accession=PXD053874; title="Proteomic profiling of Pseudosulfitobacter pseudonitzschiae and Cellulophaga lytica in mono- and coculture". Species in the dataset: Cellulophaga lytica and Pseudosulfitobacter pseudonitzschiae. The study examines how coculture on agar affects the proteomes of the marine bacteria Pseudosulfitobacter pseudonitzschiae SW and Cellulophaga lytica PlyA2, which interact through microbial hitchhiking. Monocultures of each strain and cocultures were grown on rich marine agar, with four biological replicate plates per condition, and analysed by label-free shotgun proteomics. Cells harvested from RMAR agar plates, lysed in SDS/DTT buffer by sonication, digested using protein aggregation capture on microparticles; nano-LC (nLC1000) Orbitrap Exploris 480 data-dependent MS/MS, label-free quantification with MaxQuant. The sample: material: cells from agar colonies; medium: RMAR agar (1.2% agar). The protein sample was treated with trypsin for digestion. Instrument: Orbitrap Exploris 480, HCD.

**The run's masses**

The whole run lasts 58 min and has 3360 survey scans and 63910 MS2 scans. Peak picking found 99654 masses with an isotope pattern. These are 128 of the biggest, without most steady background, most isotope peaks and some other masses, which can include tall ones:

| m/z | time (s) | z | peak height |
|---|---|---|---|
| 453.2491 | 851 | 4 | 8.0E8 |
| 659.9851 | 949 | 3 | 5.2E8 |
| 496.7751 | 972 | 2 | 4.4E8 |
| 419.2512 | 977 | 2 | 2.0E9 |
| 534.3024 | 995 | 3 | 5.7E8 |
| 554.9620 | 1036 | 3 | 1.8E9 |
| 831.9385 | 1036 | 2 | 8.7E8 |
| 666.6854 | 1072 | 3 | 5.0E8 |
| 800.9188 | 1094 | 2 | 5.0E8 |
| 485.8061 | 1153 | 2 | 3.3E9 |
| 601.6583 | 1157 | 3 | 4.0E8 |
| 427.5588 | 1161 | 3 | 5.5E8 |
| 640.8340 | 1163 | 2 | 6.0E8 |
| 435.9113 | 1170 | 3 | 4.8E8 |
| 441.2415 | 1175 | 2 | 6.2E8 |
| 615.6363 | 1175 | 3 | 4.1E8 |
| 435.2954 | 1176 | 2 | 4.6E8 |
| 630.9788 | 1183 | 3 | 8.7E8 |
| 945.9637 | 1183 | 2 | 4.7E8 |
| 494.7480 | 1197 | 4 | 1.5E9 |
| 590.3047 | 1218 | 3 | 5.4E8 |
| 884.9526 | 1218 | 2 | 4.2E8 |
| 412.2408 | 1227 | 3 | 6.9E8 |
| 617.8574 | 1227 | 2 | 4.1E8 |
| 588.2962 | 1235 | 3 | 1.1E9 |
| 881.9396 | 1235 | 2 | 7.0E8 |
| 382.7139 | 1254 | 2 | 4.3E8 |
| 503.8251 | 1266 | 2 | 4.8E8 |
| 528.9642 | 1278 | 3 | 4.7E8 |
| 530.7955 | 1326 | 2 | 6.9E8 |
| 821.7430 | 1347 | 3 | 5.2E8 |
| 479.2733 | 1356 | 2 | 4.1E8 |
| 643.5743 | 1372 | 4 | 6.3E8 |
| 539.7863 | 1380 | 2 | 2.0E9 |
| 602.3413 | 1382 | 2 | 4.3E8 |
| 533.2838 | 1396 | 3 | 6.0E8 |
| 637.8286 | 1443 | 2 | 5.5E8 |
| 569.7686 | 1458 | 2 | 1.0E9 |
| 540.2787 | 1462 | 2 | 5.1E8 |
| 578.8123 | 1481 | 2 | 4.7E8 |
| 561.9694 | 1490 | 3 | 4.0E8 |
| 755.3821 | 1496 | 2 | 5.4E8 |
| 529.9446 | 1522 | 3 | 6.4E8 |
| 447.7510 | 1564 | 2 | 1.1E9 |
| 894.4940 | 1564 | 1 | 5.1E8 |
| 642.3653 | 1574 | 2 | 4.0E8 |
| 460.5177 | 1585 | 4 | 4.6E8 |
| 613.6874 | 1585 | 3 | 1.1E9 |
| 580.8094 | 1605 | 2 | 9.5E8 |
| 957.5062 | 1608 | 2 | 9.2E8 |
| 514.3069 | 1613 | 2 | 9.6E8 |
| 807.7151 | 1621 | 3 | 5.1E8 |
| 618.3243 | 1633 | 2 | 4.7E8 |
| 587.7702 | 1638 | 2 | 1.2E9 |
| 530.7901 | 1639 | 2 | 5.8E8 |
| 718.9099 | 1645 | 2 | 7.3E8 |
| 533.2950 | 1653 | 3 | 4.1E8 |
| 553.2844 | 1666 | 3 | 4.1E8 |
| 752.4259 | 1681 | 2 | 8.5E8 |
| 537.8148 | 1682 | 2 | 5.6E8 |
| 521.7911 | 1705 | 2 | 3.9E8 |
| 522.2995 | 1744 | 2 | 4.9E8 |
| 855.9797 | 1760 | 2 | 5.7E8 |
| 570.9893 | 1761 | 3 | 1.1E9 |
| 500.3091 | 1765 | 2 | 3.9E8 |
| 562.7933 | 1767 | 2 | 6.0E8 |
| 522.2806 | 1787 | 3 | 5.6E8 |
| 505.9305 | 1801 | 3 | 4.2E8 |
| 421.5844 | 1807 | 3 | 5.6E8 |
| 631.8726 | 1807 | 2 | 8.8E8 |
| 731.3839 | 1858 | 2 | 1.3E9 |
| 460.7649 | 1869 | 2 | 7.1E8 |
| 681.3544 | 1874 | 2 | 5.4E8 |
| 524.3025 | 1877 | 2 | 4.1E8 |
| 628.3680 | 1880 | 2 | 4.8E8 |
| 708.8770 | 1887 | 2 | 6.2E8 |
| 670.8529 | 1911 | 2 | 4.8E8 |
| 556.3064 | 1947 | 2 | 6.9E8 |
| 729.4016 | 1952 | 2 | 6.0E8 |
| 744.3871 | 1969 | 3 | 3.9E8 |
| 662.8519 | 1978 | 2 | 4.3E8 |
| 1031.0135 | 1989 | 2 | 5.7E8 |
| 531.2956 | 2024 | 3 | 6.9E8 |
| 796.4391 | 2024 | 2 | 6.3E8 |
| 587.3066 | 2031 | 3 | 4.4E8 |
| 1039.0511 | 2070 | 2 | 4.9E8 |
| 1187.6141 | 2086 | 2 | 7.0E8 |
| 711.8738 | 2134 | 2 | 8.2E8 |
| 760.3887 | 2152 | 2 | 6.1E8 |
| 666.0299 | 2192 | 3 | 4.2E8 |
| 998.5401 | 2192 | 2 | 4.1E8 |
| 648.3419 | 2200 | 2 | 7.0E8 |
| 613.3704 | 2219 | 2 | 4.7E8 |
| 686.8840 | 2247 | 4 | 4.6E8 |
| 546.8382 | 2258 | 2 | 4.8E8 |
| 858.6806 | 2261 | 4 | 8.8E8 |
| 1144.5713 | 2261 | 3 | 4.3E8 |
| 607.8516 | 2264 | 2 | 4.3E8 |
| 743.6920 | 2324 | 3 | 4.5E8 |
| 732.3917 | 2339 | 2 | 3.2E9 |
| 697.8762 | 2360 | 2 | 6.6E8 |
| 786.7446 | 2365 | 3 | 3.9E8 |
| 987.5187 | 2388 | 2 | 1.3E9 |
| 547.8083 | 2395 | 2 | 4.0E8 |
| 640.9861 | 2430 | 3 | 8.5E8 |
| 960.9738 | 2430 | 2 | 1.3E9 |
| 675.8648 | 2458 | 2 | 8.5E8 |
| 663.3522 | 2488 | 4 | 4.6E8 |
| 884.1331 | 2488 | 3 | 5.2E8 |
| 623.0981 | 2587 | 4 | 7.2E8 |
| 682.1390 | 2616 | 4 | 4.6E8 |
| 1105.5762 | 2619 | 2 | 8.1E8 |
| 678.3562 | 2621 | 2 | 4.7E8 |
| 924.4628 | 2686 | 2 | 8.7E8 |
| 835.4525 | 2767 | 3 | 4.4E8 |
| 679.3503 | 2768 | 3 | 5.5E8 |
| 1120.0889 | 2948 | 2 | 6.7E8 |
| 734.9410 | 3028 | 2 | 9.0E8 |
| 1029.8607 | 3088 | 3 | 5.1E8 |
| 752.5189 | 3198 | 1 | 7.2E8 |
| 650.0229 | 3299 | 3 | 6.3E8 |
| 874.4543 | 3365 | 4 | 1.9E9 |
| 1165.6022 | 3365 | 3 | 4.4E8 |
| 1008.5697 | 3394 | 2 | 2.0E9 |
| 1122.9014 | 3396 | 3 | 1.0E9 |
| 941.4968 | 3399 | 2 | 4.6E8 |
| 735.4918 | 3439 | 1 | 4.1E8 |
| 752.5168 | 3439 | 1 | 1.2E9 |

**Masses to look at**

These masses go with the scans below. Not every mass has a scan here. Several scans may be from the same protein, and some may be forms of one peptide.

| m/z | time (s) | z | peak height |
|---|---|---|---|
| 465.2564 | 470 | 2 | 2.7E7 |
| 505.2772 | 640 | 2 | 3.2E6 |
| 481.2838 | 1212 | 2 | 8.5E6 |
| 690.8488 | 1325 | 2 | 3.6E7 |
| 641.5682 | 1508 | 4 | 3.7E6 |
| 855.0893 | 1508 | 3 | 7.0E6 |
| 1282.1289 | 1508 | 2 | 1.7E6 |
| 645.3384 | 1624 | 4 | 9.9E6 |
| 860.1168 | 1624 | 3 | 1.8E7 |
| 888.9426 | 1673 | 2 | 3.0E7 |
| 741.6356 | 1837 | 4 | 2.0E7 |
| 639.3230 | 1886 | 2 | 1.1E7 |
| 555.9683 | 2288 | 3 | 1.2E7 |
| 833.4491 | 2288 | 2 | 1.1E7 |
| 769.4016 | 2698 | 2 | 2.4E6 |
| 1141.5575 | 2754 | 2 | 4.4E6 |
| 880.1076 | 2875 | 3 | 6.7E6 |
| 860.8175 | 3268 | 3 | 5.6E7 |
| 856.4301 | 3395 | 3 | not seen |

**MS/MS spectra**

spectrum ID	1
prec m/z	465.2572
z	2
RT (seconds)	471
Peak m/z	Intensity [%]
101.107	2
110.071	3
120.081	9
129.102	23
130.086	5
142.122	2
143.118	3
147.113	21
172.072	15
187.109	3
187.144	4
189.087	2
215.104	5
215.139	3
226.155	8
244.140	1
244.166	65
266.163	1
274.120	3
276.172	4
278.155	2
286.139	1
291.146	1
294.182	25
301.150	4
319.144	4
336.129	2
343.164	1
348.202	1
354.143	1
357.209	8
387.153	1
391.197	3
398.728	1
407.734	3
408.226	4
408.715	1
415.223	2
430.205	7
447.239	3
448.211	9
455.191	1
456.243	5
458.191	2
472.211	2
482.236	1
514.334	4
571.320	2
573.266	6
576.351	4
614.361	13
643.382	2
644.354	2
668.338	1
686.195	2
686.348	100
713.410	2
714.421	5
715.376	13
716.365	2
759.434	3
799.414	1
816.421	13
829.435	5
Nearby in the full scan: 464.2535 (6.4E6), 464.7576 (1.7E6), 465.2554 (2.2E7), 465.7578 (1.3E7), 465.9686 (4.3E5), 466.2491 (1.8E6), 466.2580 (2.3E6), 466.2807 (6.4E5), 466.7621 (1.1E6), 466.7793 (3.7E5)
Peptide: ITAERDPK (confidence 99%)
Protein: Glyceraldehyde-3-phosphate dehydrogenase (Celly_2598, F0R9S0)
Peak labels: 147.113 -> y1, 244.166 -> y2, 715.376 -> y6, 816.421 -> y7, 408.715 -> y7^2+, 215.139 -> b2, 415.223 -> b4, 571.320 -> b5, 686.348 -> b6, 129.102 -> y1-18, 130.086 -> y1-17, 226.155 -> y2-18, 668.338 -> b6-18, 187.144 -> a2, 101.107 -> immonium K

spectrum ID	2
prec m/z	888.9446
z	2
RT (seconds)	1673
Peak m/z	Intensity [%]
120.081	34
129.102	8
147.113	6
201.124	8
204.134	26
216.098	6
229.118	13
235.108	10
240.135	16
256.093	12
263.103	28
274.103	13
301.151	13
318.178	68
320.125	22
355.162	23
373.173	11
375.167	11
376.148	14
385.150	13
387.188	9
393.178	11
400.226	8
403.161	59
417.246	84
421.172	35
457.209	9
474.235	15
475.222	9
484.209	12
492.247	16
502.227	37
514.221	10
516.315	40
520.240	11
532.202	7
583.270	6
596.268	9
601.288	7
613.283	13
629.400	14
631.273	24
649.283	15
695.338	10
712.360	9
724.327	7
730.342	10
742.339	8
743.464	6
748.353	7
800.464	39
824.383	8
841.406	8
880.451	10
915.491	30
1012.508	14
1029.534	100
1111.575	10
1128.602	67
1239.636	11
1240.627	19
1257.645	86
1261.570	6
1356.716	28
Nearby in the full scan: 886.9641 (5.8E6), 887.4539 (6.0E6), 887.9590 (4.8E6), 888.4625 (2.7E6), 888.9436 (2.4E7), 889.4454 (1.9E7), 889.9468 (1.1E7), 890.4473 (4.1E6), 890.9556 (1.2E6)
Peptide: FDGTVEVNDGNLVVNGK (confidence 99%)
Protein: Glyceraldehyde-3-phosphate dehydrogenase (Celly_2598, F0R9S0)
Peak labels: 147.113 -> y1, 204.134 -> y2, 318.178 -> y3, 417.246 -> y4, 516.315 -> y5, 629.400 -> y6, 800.464 -> y8, 915.491 -> y9, 1029.534 -> y10, 1128.602 -> y11, 1257.645 -> y12, 1356.716 -> y13, 263.103 -> b2, 320.125 -> b3, 421.172 -> b4, 520.240 -> b5, 649.283 -> b6, 748.353 -> b7, 1261.570 -> b12, 129.102 -> y1-18, 301.151 -> y3-17, 1012.508 -> y10-17, 1111.575 -> y11-17, 1239.636 -> y12-18, 1240.627 -> y12-17, 403.161 -> b4-18, 502.227 -> b5-18, 631.273 -> b6-18, 730.342 -> b7-18, 235.108 -> a2, 393.178 -> a4, 492.247 -> a5, 201.124 -> TV internal, 229.118 -> VE internal, 256.093 -> DGT-18 internal, 274.103 -> DGT internal, 373.173 -> DGTV internal, 387.188 -> GTVE internal, 120.081 -> immonium F

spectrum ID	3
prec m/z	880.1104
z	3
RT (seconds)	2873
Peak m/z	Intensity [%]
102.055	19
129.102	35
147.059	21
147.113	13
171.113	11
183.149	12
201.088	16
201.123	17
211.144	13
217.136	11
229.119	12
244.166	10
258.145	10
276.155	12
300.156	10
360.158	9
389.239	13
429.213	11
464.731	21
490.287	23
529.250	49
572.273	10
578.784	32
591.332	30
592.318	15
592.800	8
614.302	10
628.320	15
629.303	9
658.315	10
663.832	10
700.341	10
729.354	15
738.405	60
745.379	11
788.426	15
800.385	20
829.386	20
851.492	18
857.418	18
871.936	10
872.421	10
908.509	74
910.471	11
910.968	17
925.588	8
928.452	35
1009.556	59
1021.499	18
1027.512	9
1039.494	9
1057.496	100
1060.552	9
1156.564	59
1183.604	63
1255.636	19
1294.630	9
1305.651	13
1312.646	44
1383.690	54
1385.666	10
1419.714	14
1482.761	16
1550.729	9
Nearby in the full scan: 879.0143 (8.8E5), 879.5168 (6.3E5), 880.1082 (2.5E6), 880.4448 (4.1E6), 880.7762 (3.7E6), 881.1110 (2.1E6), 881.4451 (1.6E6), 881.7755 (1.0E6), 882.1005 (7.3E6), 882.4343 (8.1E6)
Peptide: DIKWDAAGAEVVAEC[+71.0371]TGIFTTLEK (confidence 90%)
Protein: Glyceraldehyde-3-phosphate dehydrogenase (Celly_2598, F0R9S0)
Peak labels: 147.113 -> y1, 276.155 -> y2, 389.239 -> y3, 490.287 -> y4, 591.332 -> y5, 738.405 -> y6, 851.492 -> y7, 908.509 -> y8, 1009.556 -> y9, 1183.604 -> y10, 1312.646 -> y11, 1383.690 -> y12, 1482.761 -> y13, 229.119 -> b2, 658.315 -> b5, 729.354 -> b6, 800.385 -> b7, 857.418 -> b8, 429.213 -> b8^2+, 928.452 -> b9, 464.731 -> b9^2+, 1057.496 -> b10, 529.250 -> b10^2+, 1156.564 -> b11, 578.784 -> b11^2+, 1255.636 -> b12, 628.320 -> b12^2+, 663.832 -> b13^2+, 129.102 -> y1-18, 258.145 -> y2-18, 1294.630 -> y11-18, 910.968 -> y17-18^2+, 1039.494 -> b10-18, 201.123 -> a2, 171.113 -> VA internal, 201.088 -> AE internal, 300.156 -> AEV internal, 102.055 -> immonium E

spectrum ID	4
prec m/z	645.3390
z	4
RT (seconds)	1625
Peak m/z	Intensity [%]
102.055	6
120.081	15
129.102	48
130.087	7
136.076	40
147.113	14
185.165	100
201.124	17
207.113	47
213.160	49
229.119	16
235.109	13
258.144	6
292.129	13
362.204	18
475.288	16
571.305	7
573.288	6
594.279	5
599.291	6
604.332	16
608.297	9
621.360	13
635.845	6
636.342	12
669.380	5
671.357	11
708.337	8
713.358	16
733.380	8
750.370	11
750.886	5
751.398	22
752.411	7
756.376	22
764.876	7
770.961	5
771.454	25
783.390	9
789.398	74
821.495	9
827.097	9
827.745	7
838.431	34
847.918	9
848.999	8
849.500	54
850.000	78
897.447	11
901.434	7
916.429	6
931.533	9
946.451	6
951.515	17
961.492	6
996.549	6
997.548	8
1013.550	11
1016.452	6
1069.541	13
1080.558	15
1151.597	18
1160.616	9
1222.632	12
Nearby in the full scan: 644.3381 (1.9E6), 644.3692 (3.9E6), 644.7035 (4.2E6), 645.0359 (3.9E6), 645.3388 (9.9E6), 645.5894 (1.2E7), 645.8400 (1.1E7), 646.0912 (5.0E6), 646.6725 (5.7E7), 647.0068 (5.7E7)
Peptide: VIVESEKVNDDKAAELSFEISQK (confidence 99%)
Protein: Ribonuclease Y (rny, F0RFB2)
Peak labels: 147.113 -> y1, 362.204 -> y3, 475.288 -> y4, 604.332 -> y5, 751.398 -> y6, 838.431 -> y7, 951.515 -> y8, 1080.558 -> y9, 1151.597 -> y10, 1222.632 -> y11, 733.380 -> y13^2+, 847.918 -> y15^2+, 897.447 -> y16^2+, 961.492 -> y17^2+, 1069.541 -> y19^2+, 713.358 -> y19^3+, 756.376 -> y20^3+, 789.398 -> y21^3+, 827.097 -> y22^3+, 213.160 -> b2, 129.102 -> y1-18, 130.087 -> y1-17, 258.144 -> y2-17, 185.165 -> a2, 201.124 -> LS internal, 207.113 -> SF-28 internal, 229.119 -> VE internal, 235.109 -> SF internal, 102.055 -> immonium E, 120.081 -> immonium F

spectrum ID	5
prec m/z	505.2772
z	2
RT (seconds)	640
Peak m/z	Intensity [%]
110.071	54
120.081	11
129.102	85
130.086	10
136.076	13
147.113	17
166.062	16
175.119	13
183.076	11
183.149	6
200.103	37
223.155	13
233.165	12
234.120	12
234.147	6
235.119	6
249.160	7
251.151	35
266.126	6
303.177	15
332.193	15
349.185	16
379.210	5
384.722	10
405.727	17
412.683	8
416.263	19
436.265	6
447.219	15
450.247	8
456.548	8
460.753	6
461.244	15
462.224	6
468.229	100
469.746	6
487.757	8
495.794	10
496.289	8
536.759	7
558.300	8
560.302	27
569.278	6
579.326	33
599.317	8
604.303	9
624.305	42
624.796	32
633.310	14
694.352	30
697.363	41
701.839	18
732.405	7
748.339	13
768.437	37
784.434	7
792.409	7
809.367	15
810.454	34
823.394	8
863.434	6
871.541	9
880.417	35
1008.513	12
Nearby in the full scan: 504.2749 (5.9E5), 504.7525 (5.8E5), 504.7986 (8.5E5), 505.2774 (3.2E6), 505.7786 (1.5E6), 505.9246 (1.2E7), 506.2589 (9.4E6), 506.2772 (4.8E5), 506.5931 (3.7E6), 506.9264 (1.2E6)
Peptide: AQLHIDGGAK (confidence 99%)
Protein: Glyceraldehyde-3-phosphate dehydrogenase (Celly_2598, F0R9S0)
Peak labels: 147.113 -> y1, 332.193 -> y4, 447.219 -> y5, 560.302 -> y6, 697.363 -> y7, 349.185 -> y7^2+, 810.454 -> y8, 405.727 -> y8^2+, 200.103 -> b2, 450.247 -> b4, 863.434 -> b9, 129.102 -> y1-18, 130.086 -> y1-17, 460.753 -> y9-18^2+, 461.244 -> y9-17^2+, 183.076 -> b2-17, 110.071 -> immonium H
Looks chimeric with: LHQEKGEDYIQR, charge 3, m/z 505.92; its peaks: 175.119 -> y1, 251.151 -> b2, 303.177 -> y2, 379.210 -> b3, 416.263 -> y3, 579.326 -> y4, 694.352 -> y5, 823.394 -> y6, 880.417 -> y7, 1008.513 -> y8

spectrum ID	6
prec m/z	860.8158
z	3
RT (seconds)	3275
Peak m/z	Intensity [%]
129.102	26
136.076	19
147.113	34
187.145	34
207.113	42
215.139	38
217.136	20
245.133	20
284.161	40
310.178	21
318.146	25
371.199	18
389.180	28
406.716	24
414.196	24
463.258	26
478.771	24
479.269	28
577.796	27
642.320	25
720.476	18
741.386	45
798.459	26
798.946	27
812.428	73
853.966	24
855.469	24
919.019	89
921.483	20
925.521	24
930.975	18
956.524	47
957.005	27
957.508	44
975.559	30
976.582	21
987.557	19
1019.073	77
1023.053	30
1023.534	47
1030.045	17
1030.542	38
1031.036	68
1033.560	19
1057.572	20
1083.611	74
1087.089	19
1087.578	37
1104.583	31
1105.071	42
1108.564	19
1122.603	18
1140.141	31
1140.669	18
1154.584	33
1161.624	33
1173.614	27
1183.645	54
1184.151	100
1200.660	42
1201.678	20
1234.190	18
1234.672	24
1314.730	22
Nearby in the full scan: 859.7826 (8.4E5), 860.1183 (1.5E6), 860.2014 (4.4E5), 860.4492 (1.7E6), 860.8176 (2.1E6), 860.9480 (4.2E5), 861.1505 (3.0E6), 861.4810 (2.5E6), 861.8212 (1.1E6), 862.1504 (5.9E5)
Peptide: ITSLESLLQQVIAIDPDRQTALR (confidence 90%)
Protein: YicC-like domain-containing protein (Celly_1660, F0RAS8)
Peak labels: 956.524 -> y8, 478.771 -> y8^2+, 798.459 -> y14^2+, 919.019 -> y16^2+, 975.559 -> y17^2+, 1019.073 -> y18^2+, 1083.611 -> y19^2+, 1140.141 -> y20^2+, 1183.645 -> y21^2+, 1234.190 -> y22^2+, 215.139 -> b2, 853.966 -> y15-17^2+, 284.161 -> b3-18, 187.145 -> a2, 479.269 -> y8^2+ M+1, 1184.151 -> y21^2+ M+1
Looks chimeric with: RGDVDVVAINDLLDVEHLAYLLK, charge 3, m/z 860.81; its peaks: 147.113 -> y1, 642.320 -> b6, 741.386 -> b7, 812.428 -> b8, 1154.584 -> b11, 1200.660 -> y10

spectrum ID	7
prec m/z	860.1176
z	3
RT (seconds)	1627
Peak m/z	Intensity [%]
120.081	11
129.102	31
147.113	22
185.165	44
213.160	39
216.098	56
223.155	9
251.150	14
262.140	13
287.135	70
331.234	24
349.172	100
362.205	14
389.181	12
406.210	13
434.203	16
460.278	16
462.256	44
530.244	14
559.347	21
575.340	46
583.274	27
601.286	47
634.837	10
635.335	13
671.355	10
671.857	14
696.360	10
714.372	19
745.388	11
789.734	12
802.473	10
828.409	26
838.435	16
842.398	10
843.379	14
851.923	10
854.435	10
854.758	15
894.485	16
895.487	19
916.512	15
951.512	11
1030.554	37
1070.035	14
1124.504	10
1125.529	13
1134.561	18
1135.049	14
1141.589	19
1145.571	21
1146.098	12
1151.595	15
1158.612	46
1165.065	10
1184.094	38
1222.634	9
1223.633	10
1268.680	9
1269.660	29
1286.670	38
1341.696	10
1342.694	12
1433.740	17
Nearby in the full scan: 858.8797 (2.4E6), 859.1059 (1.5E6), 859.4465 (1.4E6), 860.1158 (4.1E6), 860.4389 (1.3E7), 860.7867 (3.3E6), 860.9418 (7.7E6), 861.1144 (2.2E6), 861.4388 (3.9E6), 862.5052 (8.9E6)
Same neutral mass as scan 4, in a different charge state and at about the same time. The peaks in common include scan 4's b2, y1, y3, y7, y8, y10 and y11.
Peptide: VIVESEKVNDDKAAELSFEISQK (confidence 90%)
Protein: Ribonuclease Y (rny, F0RFB2)
Peak labels: 147.113 -> y1, 362.205 -> y3, 838.435 -> y7, 951.512 -> y8, 1151.595 -> y10, 1222.634 -> y11, 213.160 -> b2, 714.372 -> b13^2+, 129.102 -> y1-18, 1134.561 -> y10-17, 185.165 -> a2, 854.435 -> precursor-17^3+, 120.081 -> immonium F, 1223.633 -> y11 M+1
Looks chimeric with: TNAFQQNNNILISDK, charge 2, m/z 860.44; its peaks: 216.098 -> b2, 262.140 -> y2, 287.135 -> b3, 349.172 -> y3, 434.203 -> b4, 462.256 -> y4, 575.340 -> y5, 802.473 -> y7, 916.512 -> y8, 1030.554 -> y9, 1158.612 -> y10, 1286.670 -> y11, 1433.740 -> y12

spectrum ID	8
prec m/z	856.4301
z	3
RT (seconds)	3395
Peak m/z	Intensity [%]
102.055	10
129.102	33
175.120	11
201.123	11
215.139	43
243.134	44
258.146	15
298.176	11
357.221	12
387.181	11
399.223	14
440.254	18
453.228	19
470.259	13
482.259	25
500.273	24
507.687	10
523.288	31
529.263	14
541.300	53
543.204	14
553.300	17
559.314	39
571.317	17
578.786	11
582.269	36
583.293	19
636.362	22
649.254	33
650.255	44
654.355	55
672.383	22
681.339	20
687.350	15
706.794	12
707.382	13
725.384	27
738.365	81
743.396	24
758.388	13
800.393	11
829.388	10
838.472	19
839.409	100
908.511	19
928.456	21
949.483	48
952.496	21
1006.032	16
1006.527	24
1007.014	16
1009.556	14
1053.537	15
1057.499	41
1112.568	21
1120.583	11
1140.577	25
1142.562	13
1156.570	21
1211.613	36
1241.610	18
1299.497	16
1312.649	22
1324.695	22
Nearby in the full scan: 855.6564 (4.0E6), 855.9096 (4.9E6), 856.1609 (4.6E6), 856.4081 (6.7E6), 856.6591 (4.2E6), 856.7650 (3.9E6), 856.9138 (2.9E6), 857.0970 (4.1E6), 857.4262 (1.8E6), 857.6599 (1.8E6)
Compared with scan 3, the neutral mass is about 71.04 Da lighter. The peaks in common include scan 3's b7, b9, b10, b11, b11^2+, y8 and y9. Shifted by that mass: that scan's y10 to 1112.568, y11 to 1241.610, y12 to 1312.649.
Peptide: DIKWDAAGAEVVAECTGIFTTLEK (confidence 90%)
Protein: Glyceraldehyde-3-phosphate dehydrogenase (Celly_2598, F0R9S0)
Peak labels: 908.511 -> y8, 1009.556 -> y9, 1112.568 -> y10, 1241.610 -> y11, 1312.649 -> y12, 800.393 -> b7, 928.456 -> b9, 1057.499 -> b10, 1156.570 -> b11, 578.786 -> b11^2+, 129.102 -> y1-18, 258.146 -> y2-18, 839.409 -> b8-18, 201.123 -> a2, 399.223 -> AEVV internal, 102.055 -> immonium E

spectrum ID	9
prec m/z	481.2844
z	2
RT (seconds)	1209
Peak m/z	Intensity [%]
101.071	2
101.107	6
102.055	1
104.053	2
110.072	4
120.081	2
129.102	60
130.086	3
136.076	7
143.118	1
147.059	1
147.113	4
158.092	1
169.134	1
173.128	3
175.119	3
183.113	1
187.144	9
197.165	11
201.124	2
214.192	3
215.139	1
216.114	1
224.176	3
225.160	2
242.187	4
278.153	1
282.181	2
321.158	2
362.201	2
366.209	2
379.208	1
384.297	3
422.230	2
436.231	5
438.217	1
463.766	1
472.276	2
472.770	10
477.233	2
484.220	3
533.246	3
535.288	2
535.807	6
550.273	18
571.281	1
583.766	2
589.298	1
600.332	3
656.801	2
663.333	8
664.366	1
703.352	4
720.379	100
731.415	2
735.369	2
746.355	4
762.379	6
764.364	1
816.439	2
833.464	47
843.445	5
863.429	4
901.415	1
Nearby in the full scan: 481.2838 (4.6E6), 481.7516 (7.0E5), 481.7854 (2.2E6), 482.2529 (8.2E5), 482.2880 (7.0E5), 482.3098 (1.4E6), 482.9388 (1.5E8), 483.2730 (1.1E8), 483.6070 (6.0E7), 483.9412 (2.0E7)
Peptide: KIGINGFGR (confidence 99%)
Protein: Glyceraldehyde-3-phosphate dehydrogenase (Celly_2598, F0R9S0)
Peak labels: 175.119 -> y1, 379.208 -> y3, 436.231 -> y4, 550.273 -> y5, 720.379 -> y7, 833.464 -> y8, 242.187 -> b2, 158.092 -> y1-17, 533.246 -> y5-17, 703.352 -> y7-17, 816.439 -> y8-17, 224.176 -> b2-18, 225.160 -> b2-17, 282.181 -> b3-17, 101.107 -> a1, 214.192 -> a2, 472.276 -> precursor-18^2+, 472.770 -> precursor-17^2+, 120.081 -> immonium F

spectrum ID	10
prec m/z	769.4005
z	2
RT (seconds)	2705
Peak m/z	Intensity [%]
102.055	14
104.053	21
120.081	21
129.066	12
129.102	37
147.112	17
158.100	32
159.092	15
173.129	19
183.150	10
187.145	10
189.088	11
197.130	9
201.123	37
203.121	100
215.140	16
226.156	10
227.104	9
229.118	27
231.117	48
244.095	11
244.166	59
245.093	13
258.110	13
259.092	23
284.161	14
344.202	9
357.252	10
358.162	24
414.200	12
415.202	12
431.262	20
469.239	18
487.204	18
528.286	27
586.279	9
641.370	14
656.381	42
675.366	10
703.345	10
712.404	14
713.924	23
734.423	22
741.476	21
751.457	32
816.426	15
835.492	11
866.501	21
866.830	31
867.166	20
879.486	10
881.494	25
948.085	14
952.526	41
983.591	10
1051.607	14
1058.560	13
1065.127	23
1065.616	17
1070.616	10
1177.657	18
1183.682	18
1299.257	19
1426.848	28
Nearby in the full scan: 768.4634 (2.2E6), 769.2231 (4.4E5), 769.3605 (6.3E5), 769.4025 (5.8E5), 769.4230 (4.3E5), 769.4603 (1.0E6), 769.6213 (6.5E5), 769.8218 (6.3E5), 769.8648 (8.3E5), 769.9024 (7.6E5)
Peptide: DLEEVAFGFVGVQK (confidence 99%)
Protein: Ribonuclease Y (rny, F0RFB2)
Peak labels: 147.112 -> y1, 431.262 -> y4, 734.423 -> y7, 881.494 -> y8, 952.526 -> y9, 1051.607 -> y10, 229.118 -> b2, 358.162 -> b3, 487.204 -> b4, 586.279 -> b5, 129.102 -> y1-18, 201.123 -> a2, 102.055 -> immonium E, 120.081 -> immonium F

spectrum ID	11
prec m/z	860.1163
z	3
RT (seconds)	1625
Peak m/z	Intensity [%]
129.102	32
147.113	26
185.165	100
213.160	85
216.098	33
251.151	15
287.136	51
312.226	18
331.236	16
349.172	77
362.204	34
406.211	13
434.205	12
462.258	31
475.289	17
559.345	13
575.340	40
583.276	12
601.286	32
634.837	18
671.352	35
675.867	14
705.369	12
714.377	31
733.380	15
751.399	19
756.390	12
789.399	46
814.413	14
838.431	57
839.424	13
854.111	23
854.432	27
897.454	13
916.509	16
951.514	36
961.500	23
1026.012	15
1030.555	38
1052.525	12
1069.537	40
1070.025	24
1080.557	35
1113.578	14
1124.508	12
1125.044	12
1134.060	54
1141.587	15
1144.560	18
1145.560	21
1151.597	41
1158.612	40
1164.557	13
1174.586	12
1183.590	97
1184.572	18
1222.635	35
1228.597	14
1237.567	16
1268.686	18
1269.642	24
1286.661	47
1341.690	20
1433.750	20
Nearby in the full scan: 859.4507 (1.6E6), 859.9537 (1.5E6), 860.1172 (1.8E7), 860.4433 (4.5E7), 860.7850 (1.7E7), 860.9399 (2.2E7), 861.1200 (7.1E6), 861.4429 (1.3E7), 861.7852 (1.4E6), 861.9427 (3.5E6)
The same neutral mass as scan 4, in a different charge state and at about the same time. The peaks in common include scan 4's y9, y10, y11, y13^2+, y16^2+, y17^2+, y19^2+ and y21^3+.
Peptide: VIVESEKVNDDKAAELSFEISQK (confidence 99%)
Protein: Ribonuclease Y (rny, F0RFB2)
Peak labels: 147.113 -> y1, 362.204 -> y3, 475.289 -> y4, 751.399 -> y6, 838.431 -> y7, 951.514 -> y8, 1080.557 -> y9, 1151.597 -> y10, 1222.635 -> y11, 675.867 -> y12^2+, 733.380 -> y13^2+, 897.454 -> y16^2+, 961.500 -> y17^2+, 1026.012 -> y18^2+, 1069.537 -> y19^2+, 1134.060 -> y20^2+, 1183.590 -> y21^2+, 789.399 -> y21^3+, 213.160 -> b2, 312.226 -> b3, 1113.578 -> b10, 1228.597 -> b11, 714.377 -> b13^2+, 814.413 -> b15^2+, 1052.525 -> b19^2+, 129.102 -> y1-18, 1125.044 -> y20-18^2+, 1174.586 -> y21-18^2+, 705.369 -> b13-18^2+, 185.165 -> a2, 854.111 -> precursor-18^3+, 854.432 -> precursor-17^3+
Looks chimeric with: TNAFQQNNNILISDK, charge 2, m/z 860.44; its peaks: 216.098 -> b2, 287.136 -> b3, 349.172 -> y3, 434.205 -> b4, 462.258 -> y4, 575.340 -> y5, 916.509 -> y8, 1030.555 -> y9, 1158.612 -> y10

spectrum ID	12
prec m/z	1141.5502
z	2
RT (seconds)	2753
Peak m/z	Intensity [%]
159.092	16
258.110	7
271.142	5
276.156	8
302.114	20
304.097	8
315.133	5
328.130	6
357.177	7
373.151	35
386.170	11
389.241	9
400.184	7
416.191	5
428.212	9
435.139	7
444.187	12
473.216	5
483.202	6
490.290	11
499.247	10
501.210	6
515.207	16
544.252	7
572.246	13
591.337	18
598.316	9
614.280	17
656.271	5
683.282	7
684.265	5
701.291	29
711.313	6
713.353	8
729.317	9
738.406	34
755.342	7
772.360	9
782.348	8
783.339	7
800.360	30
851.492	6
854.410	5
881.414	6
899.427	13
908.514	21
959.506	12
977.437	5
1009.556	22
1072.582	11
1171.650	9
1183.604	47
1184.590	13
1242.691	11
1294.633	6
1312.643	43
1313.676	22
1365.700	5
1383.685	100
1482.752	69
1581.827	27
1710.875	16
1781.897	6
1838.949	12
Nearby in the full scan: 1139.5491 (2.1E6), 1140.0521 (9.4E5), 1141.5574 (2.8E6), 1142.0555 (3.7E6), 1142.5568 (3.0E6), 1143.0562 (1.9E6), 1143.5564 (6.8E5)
Against scan 3, the neutral mass is about 356.22 Da lighter. Shared peaks include scan 3's y6, y7, y8, y9, y10, y11, y12 and y13. Shifted by that mass: scan 3's b12 to 899.427 (b9 here).
Peptide: WDAAGAEVVAEC[+71.0371]TGIFTTLEK (confidence 85%)
Protein: Glyceraldehyde-3-phosphate dehydrogenase (Celly_2598, F0R9S0)
Peak labels: 276.156 -> y2, 389.241 -> y3, 490.290 -> y4, 591.337 -> y5, 738.406 -> y6, 851.492 -> y7, 908.514 -> y8, 1009.556 -> y9, 1183.604 -> y10, 1312.643 -> y11, 1383.685 -> y12, 1482.752 -> y13, 1581.827 -> y14, 1710.875 -> y15, 1781.897 -> y16, 302.114 -> b2, 373.151 -> b3, 444.187 -> b4, 501.210 -> b5, 572.246 -> b6, 701.291 -> b7, 800.360 -> b8, 899.427 -> b9, 1294.633 -> y11-18, 483.202 -> b5-18, 683.282 -> b7-18, 782.348 -> b8-18, 881.414 -> b9-18, 416.191 -> a4, 473.216 -> a5, 544.252 -> a6, 772.360 -> a8, 258.110 -> DAA internal, 271.142 -> AAGA internal, 304.097 -> EC[+71.0371] internal, 315.133 -> DAAG internal, 357.177 -> GAEV internal, 159.092 -> immonium W

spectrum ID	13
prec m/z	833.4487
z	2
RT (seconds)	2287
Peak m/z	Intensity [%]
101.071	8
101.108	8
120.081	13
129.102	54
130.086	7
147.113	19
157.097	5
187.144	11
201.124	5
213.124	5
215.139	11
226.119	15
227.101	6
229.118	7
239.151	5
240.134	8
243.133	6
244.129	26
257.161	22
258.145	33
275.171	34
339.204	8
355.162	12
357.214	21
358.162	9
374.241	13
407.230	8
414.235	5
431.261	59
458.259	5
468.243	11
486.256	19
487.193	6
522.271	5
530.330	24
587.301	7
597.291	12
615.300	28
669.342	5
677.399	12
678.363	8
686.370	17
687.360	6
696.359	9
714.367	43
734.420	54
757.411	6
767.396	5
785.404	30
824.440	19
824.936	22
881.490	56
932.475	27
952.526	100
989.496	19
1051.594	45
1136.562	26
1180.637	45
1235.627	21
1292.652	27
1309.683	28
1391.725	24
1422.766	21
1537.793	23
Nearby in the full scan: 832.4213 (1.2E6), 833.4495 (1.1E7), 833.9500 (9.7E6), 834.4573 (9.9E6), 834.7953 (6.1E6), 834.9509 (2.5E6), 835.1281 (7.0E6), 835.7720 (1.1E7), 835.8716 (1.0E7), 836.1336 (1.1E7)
Compared with scan 10, the neutral mass is about 128.10 Da heavier. Recurring here: that scan's y1, y4, y7, y8, y9 and y10. Moved by the same mass: that scan's b2 to 357.214 (b3 here), b3 to 486.256 (b4 here), b4 to 615.300 (b5 here), b5 to 714.367 (b6 here).
Peptide: KDLEEVAFGFVGVQK (confidence 99%)
Protein: Ribonuclease Y (rny, F0RFB2)
Peak labels: 147.113 -> y1, 275.171 -> y2, 374.241 -> y3, 431.261 -> y4, 530.330 -> y5, 677.399 -> y6, 734.420 -> y7, 881.490 -> y8, 952.526 -> y9, 1051.594 -> y10, 1180.637 -> y11, 1309.683 -> y12, 1422.766 -> y13, 1537.793 -> y14, 244.129 -> b2, 357.214 -> b3, 486.256 -> b4, 615.300 -> b5, 714.367 -> b6, 785.404 -> b7, 932.475 -> b8, 989.496 -> b9, 1136.562 -> b10, 1235.627 -> b11, 1292.652 -> b12, 1391.725 -> b13, 696.359 -> b13^2+, 129.102 -> y1-18, 130.086 -> y1-17, 257.161 -> y2-18, 258.145 -> y2-17, 414.235 -> y4-17, 226.119 -> b2-18, 227.101 -> b2-17, 339.204 -> b3-18, 468.243 -> b4-18, 597.291 -> b5-18, 767.396 -> b7-18, 687.360 -> b13-18^2+, 101.108 -> a1, 458.259 -> a4, 587.301 -> a5, 686.370 -> a6, 757.411 -> a7, 824.440 -> precursor-18^2+, 824.936 -> precursor-17^2+, 157.097 -> VG internal, 201.124 -> DL-28 internal, 215.139 -> LE-28 internal, 229.118 -> DL internal, 243.133 -> LE internal, 358.162 -> DLE internal, 101.071 -> immonium Q, 120.081 -> immonium F

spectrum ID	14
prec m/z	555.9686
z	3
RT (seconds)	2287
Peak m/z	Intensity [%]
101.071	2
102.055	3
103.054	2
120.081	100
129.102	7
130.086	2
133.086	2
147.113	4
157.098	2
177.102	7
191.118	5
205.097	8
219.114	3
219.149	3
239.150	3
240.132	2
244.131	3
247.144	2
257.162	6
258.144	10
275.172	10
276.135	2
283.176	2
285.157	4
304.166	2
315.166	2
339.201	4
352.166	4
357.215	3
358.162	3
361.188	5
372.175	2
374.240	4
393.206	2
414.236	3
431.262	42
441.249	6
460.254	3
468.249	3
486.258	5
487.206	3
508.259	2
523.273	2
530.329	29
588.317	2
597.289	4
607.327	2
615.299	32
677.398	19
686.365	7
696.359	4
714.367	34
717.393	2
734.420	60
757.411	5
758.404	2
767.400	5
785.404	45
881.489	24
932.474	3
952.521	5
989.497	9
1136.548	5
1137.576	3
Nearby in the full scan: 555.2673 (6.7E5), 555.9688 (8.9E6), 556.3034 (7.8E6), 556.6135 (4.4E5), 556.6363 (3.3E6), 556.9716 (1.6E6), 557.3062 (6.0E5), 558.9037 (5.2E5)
The same neutral mass as scan 13, at another charge and at about the same time. Shared peaks include scan 13's y2, y3, y4, y5, y6, y7, y8 and y9.
Peptide: KDLEEVAFGFVGVQK (confidence 99%)
Protein: Ribonuclease Y (rny, F0RFB2)
Peak labels: 147.113 -> y1, 275.172 -> y2, 374.240 -> y3, 431.262 -> y4, 530.329 -> y5, 677.398 -> y6, 339.201 -> y6^2+, 734.420 -> y7, 881.489 -> y8, 441.249 -> y8^2+, 952.521 -> y9, 244.131 -> b2, 357.215 -> b3, 486.258 -> b4, 615.299 -> b5, 714.367 -> b6, 785.404 -> b7, 393.206 -> b7^2+, 932.474 -> b8, 989.497 -> b9, 696.359 -> b13^2+, 129.102 -> y1-18, 130.086 -> y1-17, 257.162 -> y2-18, 258.144 -> y2-17, 414.236 -> y4-17, 717.393 -> y7-17, 468.249 -> b4-18, 597.289 -> b5-18, 767.400 -> b7-18, 757.411 -> a7, 157.098 -> VG internal, 177.102 -> FG-28 internal, 191.118 -> AF-28 internal, 205.097 -> FG internal, 219.114 -> AF internal, 219.149 -> FV-28 internal, 247.144 -> FV internal, 276.135 -> AFG internal, 285.157 -> GVQ internal, 304.166 -> GFV internal, 352.166 -> FGF internal, 358.162 -> DLE internal, 361.188 -> GFVG internal, 372.175 -> LEE internal, 487.206 -> DLEE internal, 101.071 -> immonium Q, 102.055 -> immonium E, 120.081 -> immonium F

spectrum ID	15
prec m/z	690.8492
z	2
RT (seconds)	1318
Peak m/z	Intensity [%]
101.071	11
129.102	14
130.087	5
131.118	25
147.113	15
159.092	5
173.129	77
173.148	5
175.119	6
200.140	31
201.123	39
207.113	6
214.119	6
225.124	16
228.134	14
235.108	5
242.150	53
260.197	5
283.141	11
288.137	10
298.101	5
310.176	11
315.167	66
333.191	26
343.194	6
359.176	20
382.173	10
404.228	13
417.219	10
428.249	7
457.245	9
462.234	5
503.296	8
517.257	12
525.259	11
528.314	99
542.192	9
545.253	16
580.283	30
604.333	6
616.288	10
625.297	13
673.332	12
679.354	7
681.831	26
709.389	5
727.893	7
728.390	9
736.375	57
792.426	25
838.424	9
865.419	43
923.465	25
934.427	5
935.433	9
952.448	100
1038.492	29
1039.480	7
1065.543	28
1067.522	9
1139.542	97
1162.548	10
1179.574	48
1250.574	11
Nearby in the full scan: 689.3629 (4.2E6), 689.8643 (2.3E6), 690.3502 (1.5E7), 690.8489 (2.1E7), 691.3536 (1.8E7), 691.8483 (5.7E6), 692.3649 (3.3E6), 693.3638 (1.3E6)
Peptide: IQTDMTYPGQVK (confidence 95%)
Protein: Ribonuclease Y (rny, F0RFB2)
Peak labels: 147.113 -> y1, 528.314 -> y5, 792.426 -> y7, 923.465 -> y8, 462.234 -> y8^2+, 1038.492 -> y9, 1139.542 -> y10, 242.150 -> b2, 343.194 -> b3, 129.102 -> y1-18, 130.087 -> y1-17, 1250.574 -> y11-17, 625.297 -> y11-18^2+, 225.124 -> b2-17, 681.831 -> precursor-18^2+, 283.141 -> PGQ internal, 101.071 -> immonium Q

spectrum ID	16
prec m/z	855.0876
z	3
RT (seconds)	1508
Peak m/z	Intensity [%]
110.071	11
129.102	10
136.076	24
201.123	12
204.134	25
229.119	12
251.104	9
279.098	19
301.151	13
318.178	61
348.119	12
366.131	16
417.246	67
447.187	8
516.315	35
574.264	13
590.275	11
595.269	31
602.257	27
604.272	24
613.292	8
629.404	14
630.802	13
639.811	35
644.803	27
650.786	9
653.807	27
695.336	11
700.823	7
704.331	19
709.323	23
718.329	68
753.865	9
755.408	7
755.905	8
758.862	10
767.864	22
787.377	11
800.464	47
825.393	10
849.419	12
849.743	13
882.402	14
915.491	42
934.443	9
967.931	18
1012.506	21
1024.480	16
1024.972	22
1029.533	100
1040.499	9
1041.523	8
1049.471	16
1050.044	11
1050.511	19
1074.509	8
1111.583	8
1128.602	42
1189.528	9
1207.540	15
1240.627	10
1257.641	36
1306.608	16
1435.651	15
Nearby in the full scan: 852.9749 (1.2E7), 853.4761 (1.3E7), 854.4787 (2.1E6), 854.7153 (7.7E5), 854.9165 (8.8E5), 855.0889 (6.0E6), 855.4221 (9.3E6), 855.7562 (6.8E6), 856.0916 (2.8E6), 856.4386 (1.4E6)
Relative to scan 2, this peptide measures about 786.37 Da heavier. The peaks in common include scan 2's y4, y5, y6, y8, y9, y10, y11 and y12. Moved by the same mass: scan 2's b2 to 1049.471 (b9 here), b4 to 1207.540 (b11 here), b5 to 1306.608 (b12 here), b6 to 1435.651 (b13 here).
Peptide: YDSVHGKFDGTVEVNDGNLVVNGK (confidence 99%)
Protein: Glyceraldehyde-3-phosphate dehydrogenase (Celly_2598, F0R9S0)
Peak labels: 204.134 -> y2, 318.178 -> y3, 417.246 -> y4, 516.315 -> y5, 629.404 -> y6, 800.464 -> y8, 915.491 -> y9, 1029.533 -> y10, 1128.602 -> y11, 1257.641 -> y12, 279.098 -> b2, 366.131 -> b3, 602.257 -> b5, 787.377 -> b7, 934.443 -> b8, 1049.471 -> b9, 1207.540 -> b11, 604.272 -> b11^2+, 1306.608 -> b12, 653.807 -> b12^2+, 1435.651 -> b13, 718.329 -> b13^2+, 767.864 -> b14^2+, 882.402 -> b16^2+, 967.931 -> b18^2+, 1024.480 -> b19^2+, 129.102 -> y1-18, 301.151 -> y3-17, 1012.506 -> y10-17, 1111.583 -> y11-17, 1240.627 -> y12-17, 1041.523 -> y20-17^2+, 348.119 -> b3-18, 447.187 -> b4-18, 1189.528 -> b11-18, 595.269 -> b11-18^2+, 644.803 -> b12-18^2+, 709.323 -> b13-18^2+, 758.862 -> b14-18^2+, 251.104 -> a2, 574.264 -> a5, 849.419 -> precursor-17^3+, 201.123 -> TV internal, 229.119 -> VE internal, 110.071 -> immonium H, 136.076 -> immonium Y

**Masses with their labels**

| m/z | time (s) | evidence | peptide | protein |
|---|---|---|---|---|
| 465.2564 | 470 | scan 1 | ITAERDPK | Glyceraldehyde-3-phosphate dehydrogenase (F0R9S0) |
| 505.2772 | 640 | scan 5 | AQLHIDGGAK | Glyceraldehyde-3-phosphate dehydrogenase (F0R9S0) |
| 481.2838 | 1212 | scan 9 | KIGINGFGR | Glyceraldehyde-3-phosphate dehydrogenase (F0R9S0) |
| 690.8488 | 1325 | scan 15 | IQTDMTYPGQVK | rny |
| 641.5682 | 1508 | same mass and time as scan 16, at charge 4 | YDSVHGKFDGTVEVNDGNLVVNGK | Glyceraldehyde-3-phosphate dehydrogenase (F0R9S0) |
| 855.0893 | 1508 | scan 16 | YDSVHGKFDGTVEVNDGNLVVNGK | Glyceraldehyde-3-phosphate dehydrogenase (F0R9S0) |
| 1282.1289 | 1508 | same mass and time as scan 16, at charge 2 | YDSVHGKFDGTVEVNDGNLVVNGK | Glyceraldehyde-3-phosphate dehydrogenase (F0R9S0) |
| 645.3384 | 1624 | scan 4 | VIVESEKVNDDKAAELSFEISQK | rny |
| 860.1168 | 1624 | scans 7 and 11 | VIVESEKVNDDKAAELSFEISQK | rny |
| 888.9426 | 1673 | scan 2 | FDGTVEVNDGNLVVNGK | Glyceraldehyde-3-phosphate dehydrogenase (F0R9S0) |
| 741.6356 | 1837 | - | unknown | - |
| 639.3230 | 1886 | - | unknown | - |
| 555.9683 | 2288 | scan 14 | KDLEEVAFGFVGVQK | rny |
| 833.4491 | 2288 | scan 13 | KDLEEVAFGFVGVQK | rny |
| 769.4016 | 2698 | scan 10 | DLEEVAFGFVGVQK | rny |
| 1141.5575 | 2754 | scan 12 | WDAAGAEVVAEC[+71.0371]TGIFTTLEK | Glyceraldehyde-3-phosphate dehydrogenase (F0R9S0) |
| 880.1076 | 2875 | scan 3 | DIKWDAAGAEVVAEC[+71.0371]TGIFTTLEK | Glyceraldehyde-3-phosphate dehydrogenase (F0R9S0) |
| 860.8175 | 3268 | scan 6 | ITSLESLLQQVIAIDPDRQTALR | YicC-like domain-containing protein (F0RAS8) |
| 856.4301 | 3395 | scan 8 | DIKWDAAGAEVVAECTGIFTTLEK | Glyceraldehyde-3-phosphate dehydrogenase (F0R9S0) |

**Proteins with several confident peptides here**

- Scans 1, 2, 3, 5, 8, 9, 12 and 16: 7 peptides of Glyceraldehyde-3-phosphate dehydrogenase (Celly_2598, F0R9S0). These scans cover residues 5-13, 48-71 and 75-116 of its 333 residues.
- Scans 4, 7, 10, 11, 13, 14 and 15: 4 peptides of Ribonuclease Y (rny, F0RFB2). These scans cover residues 449-463 and 475-509 of its 523 residues.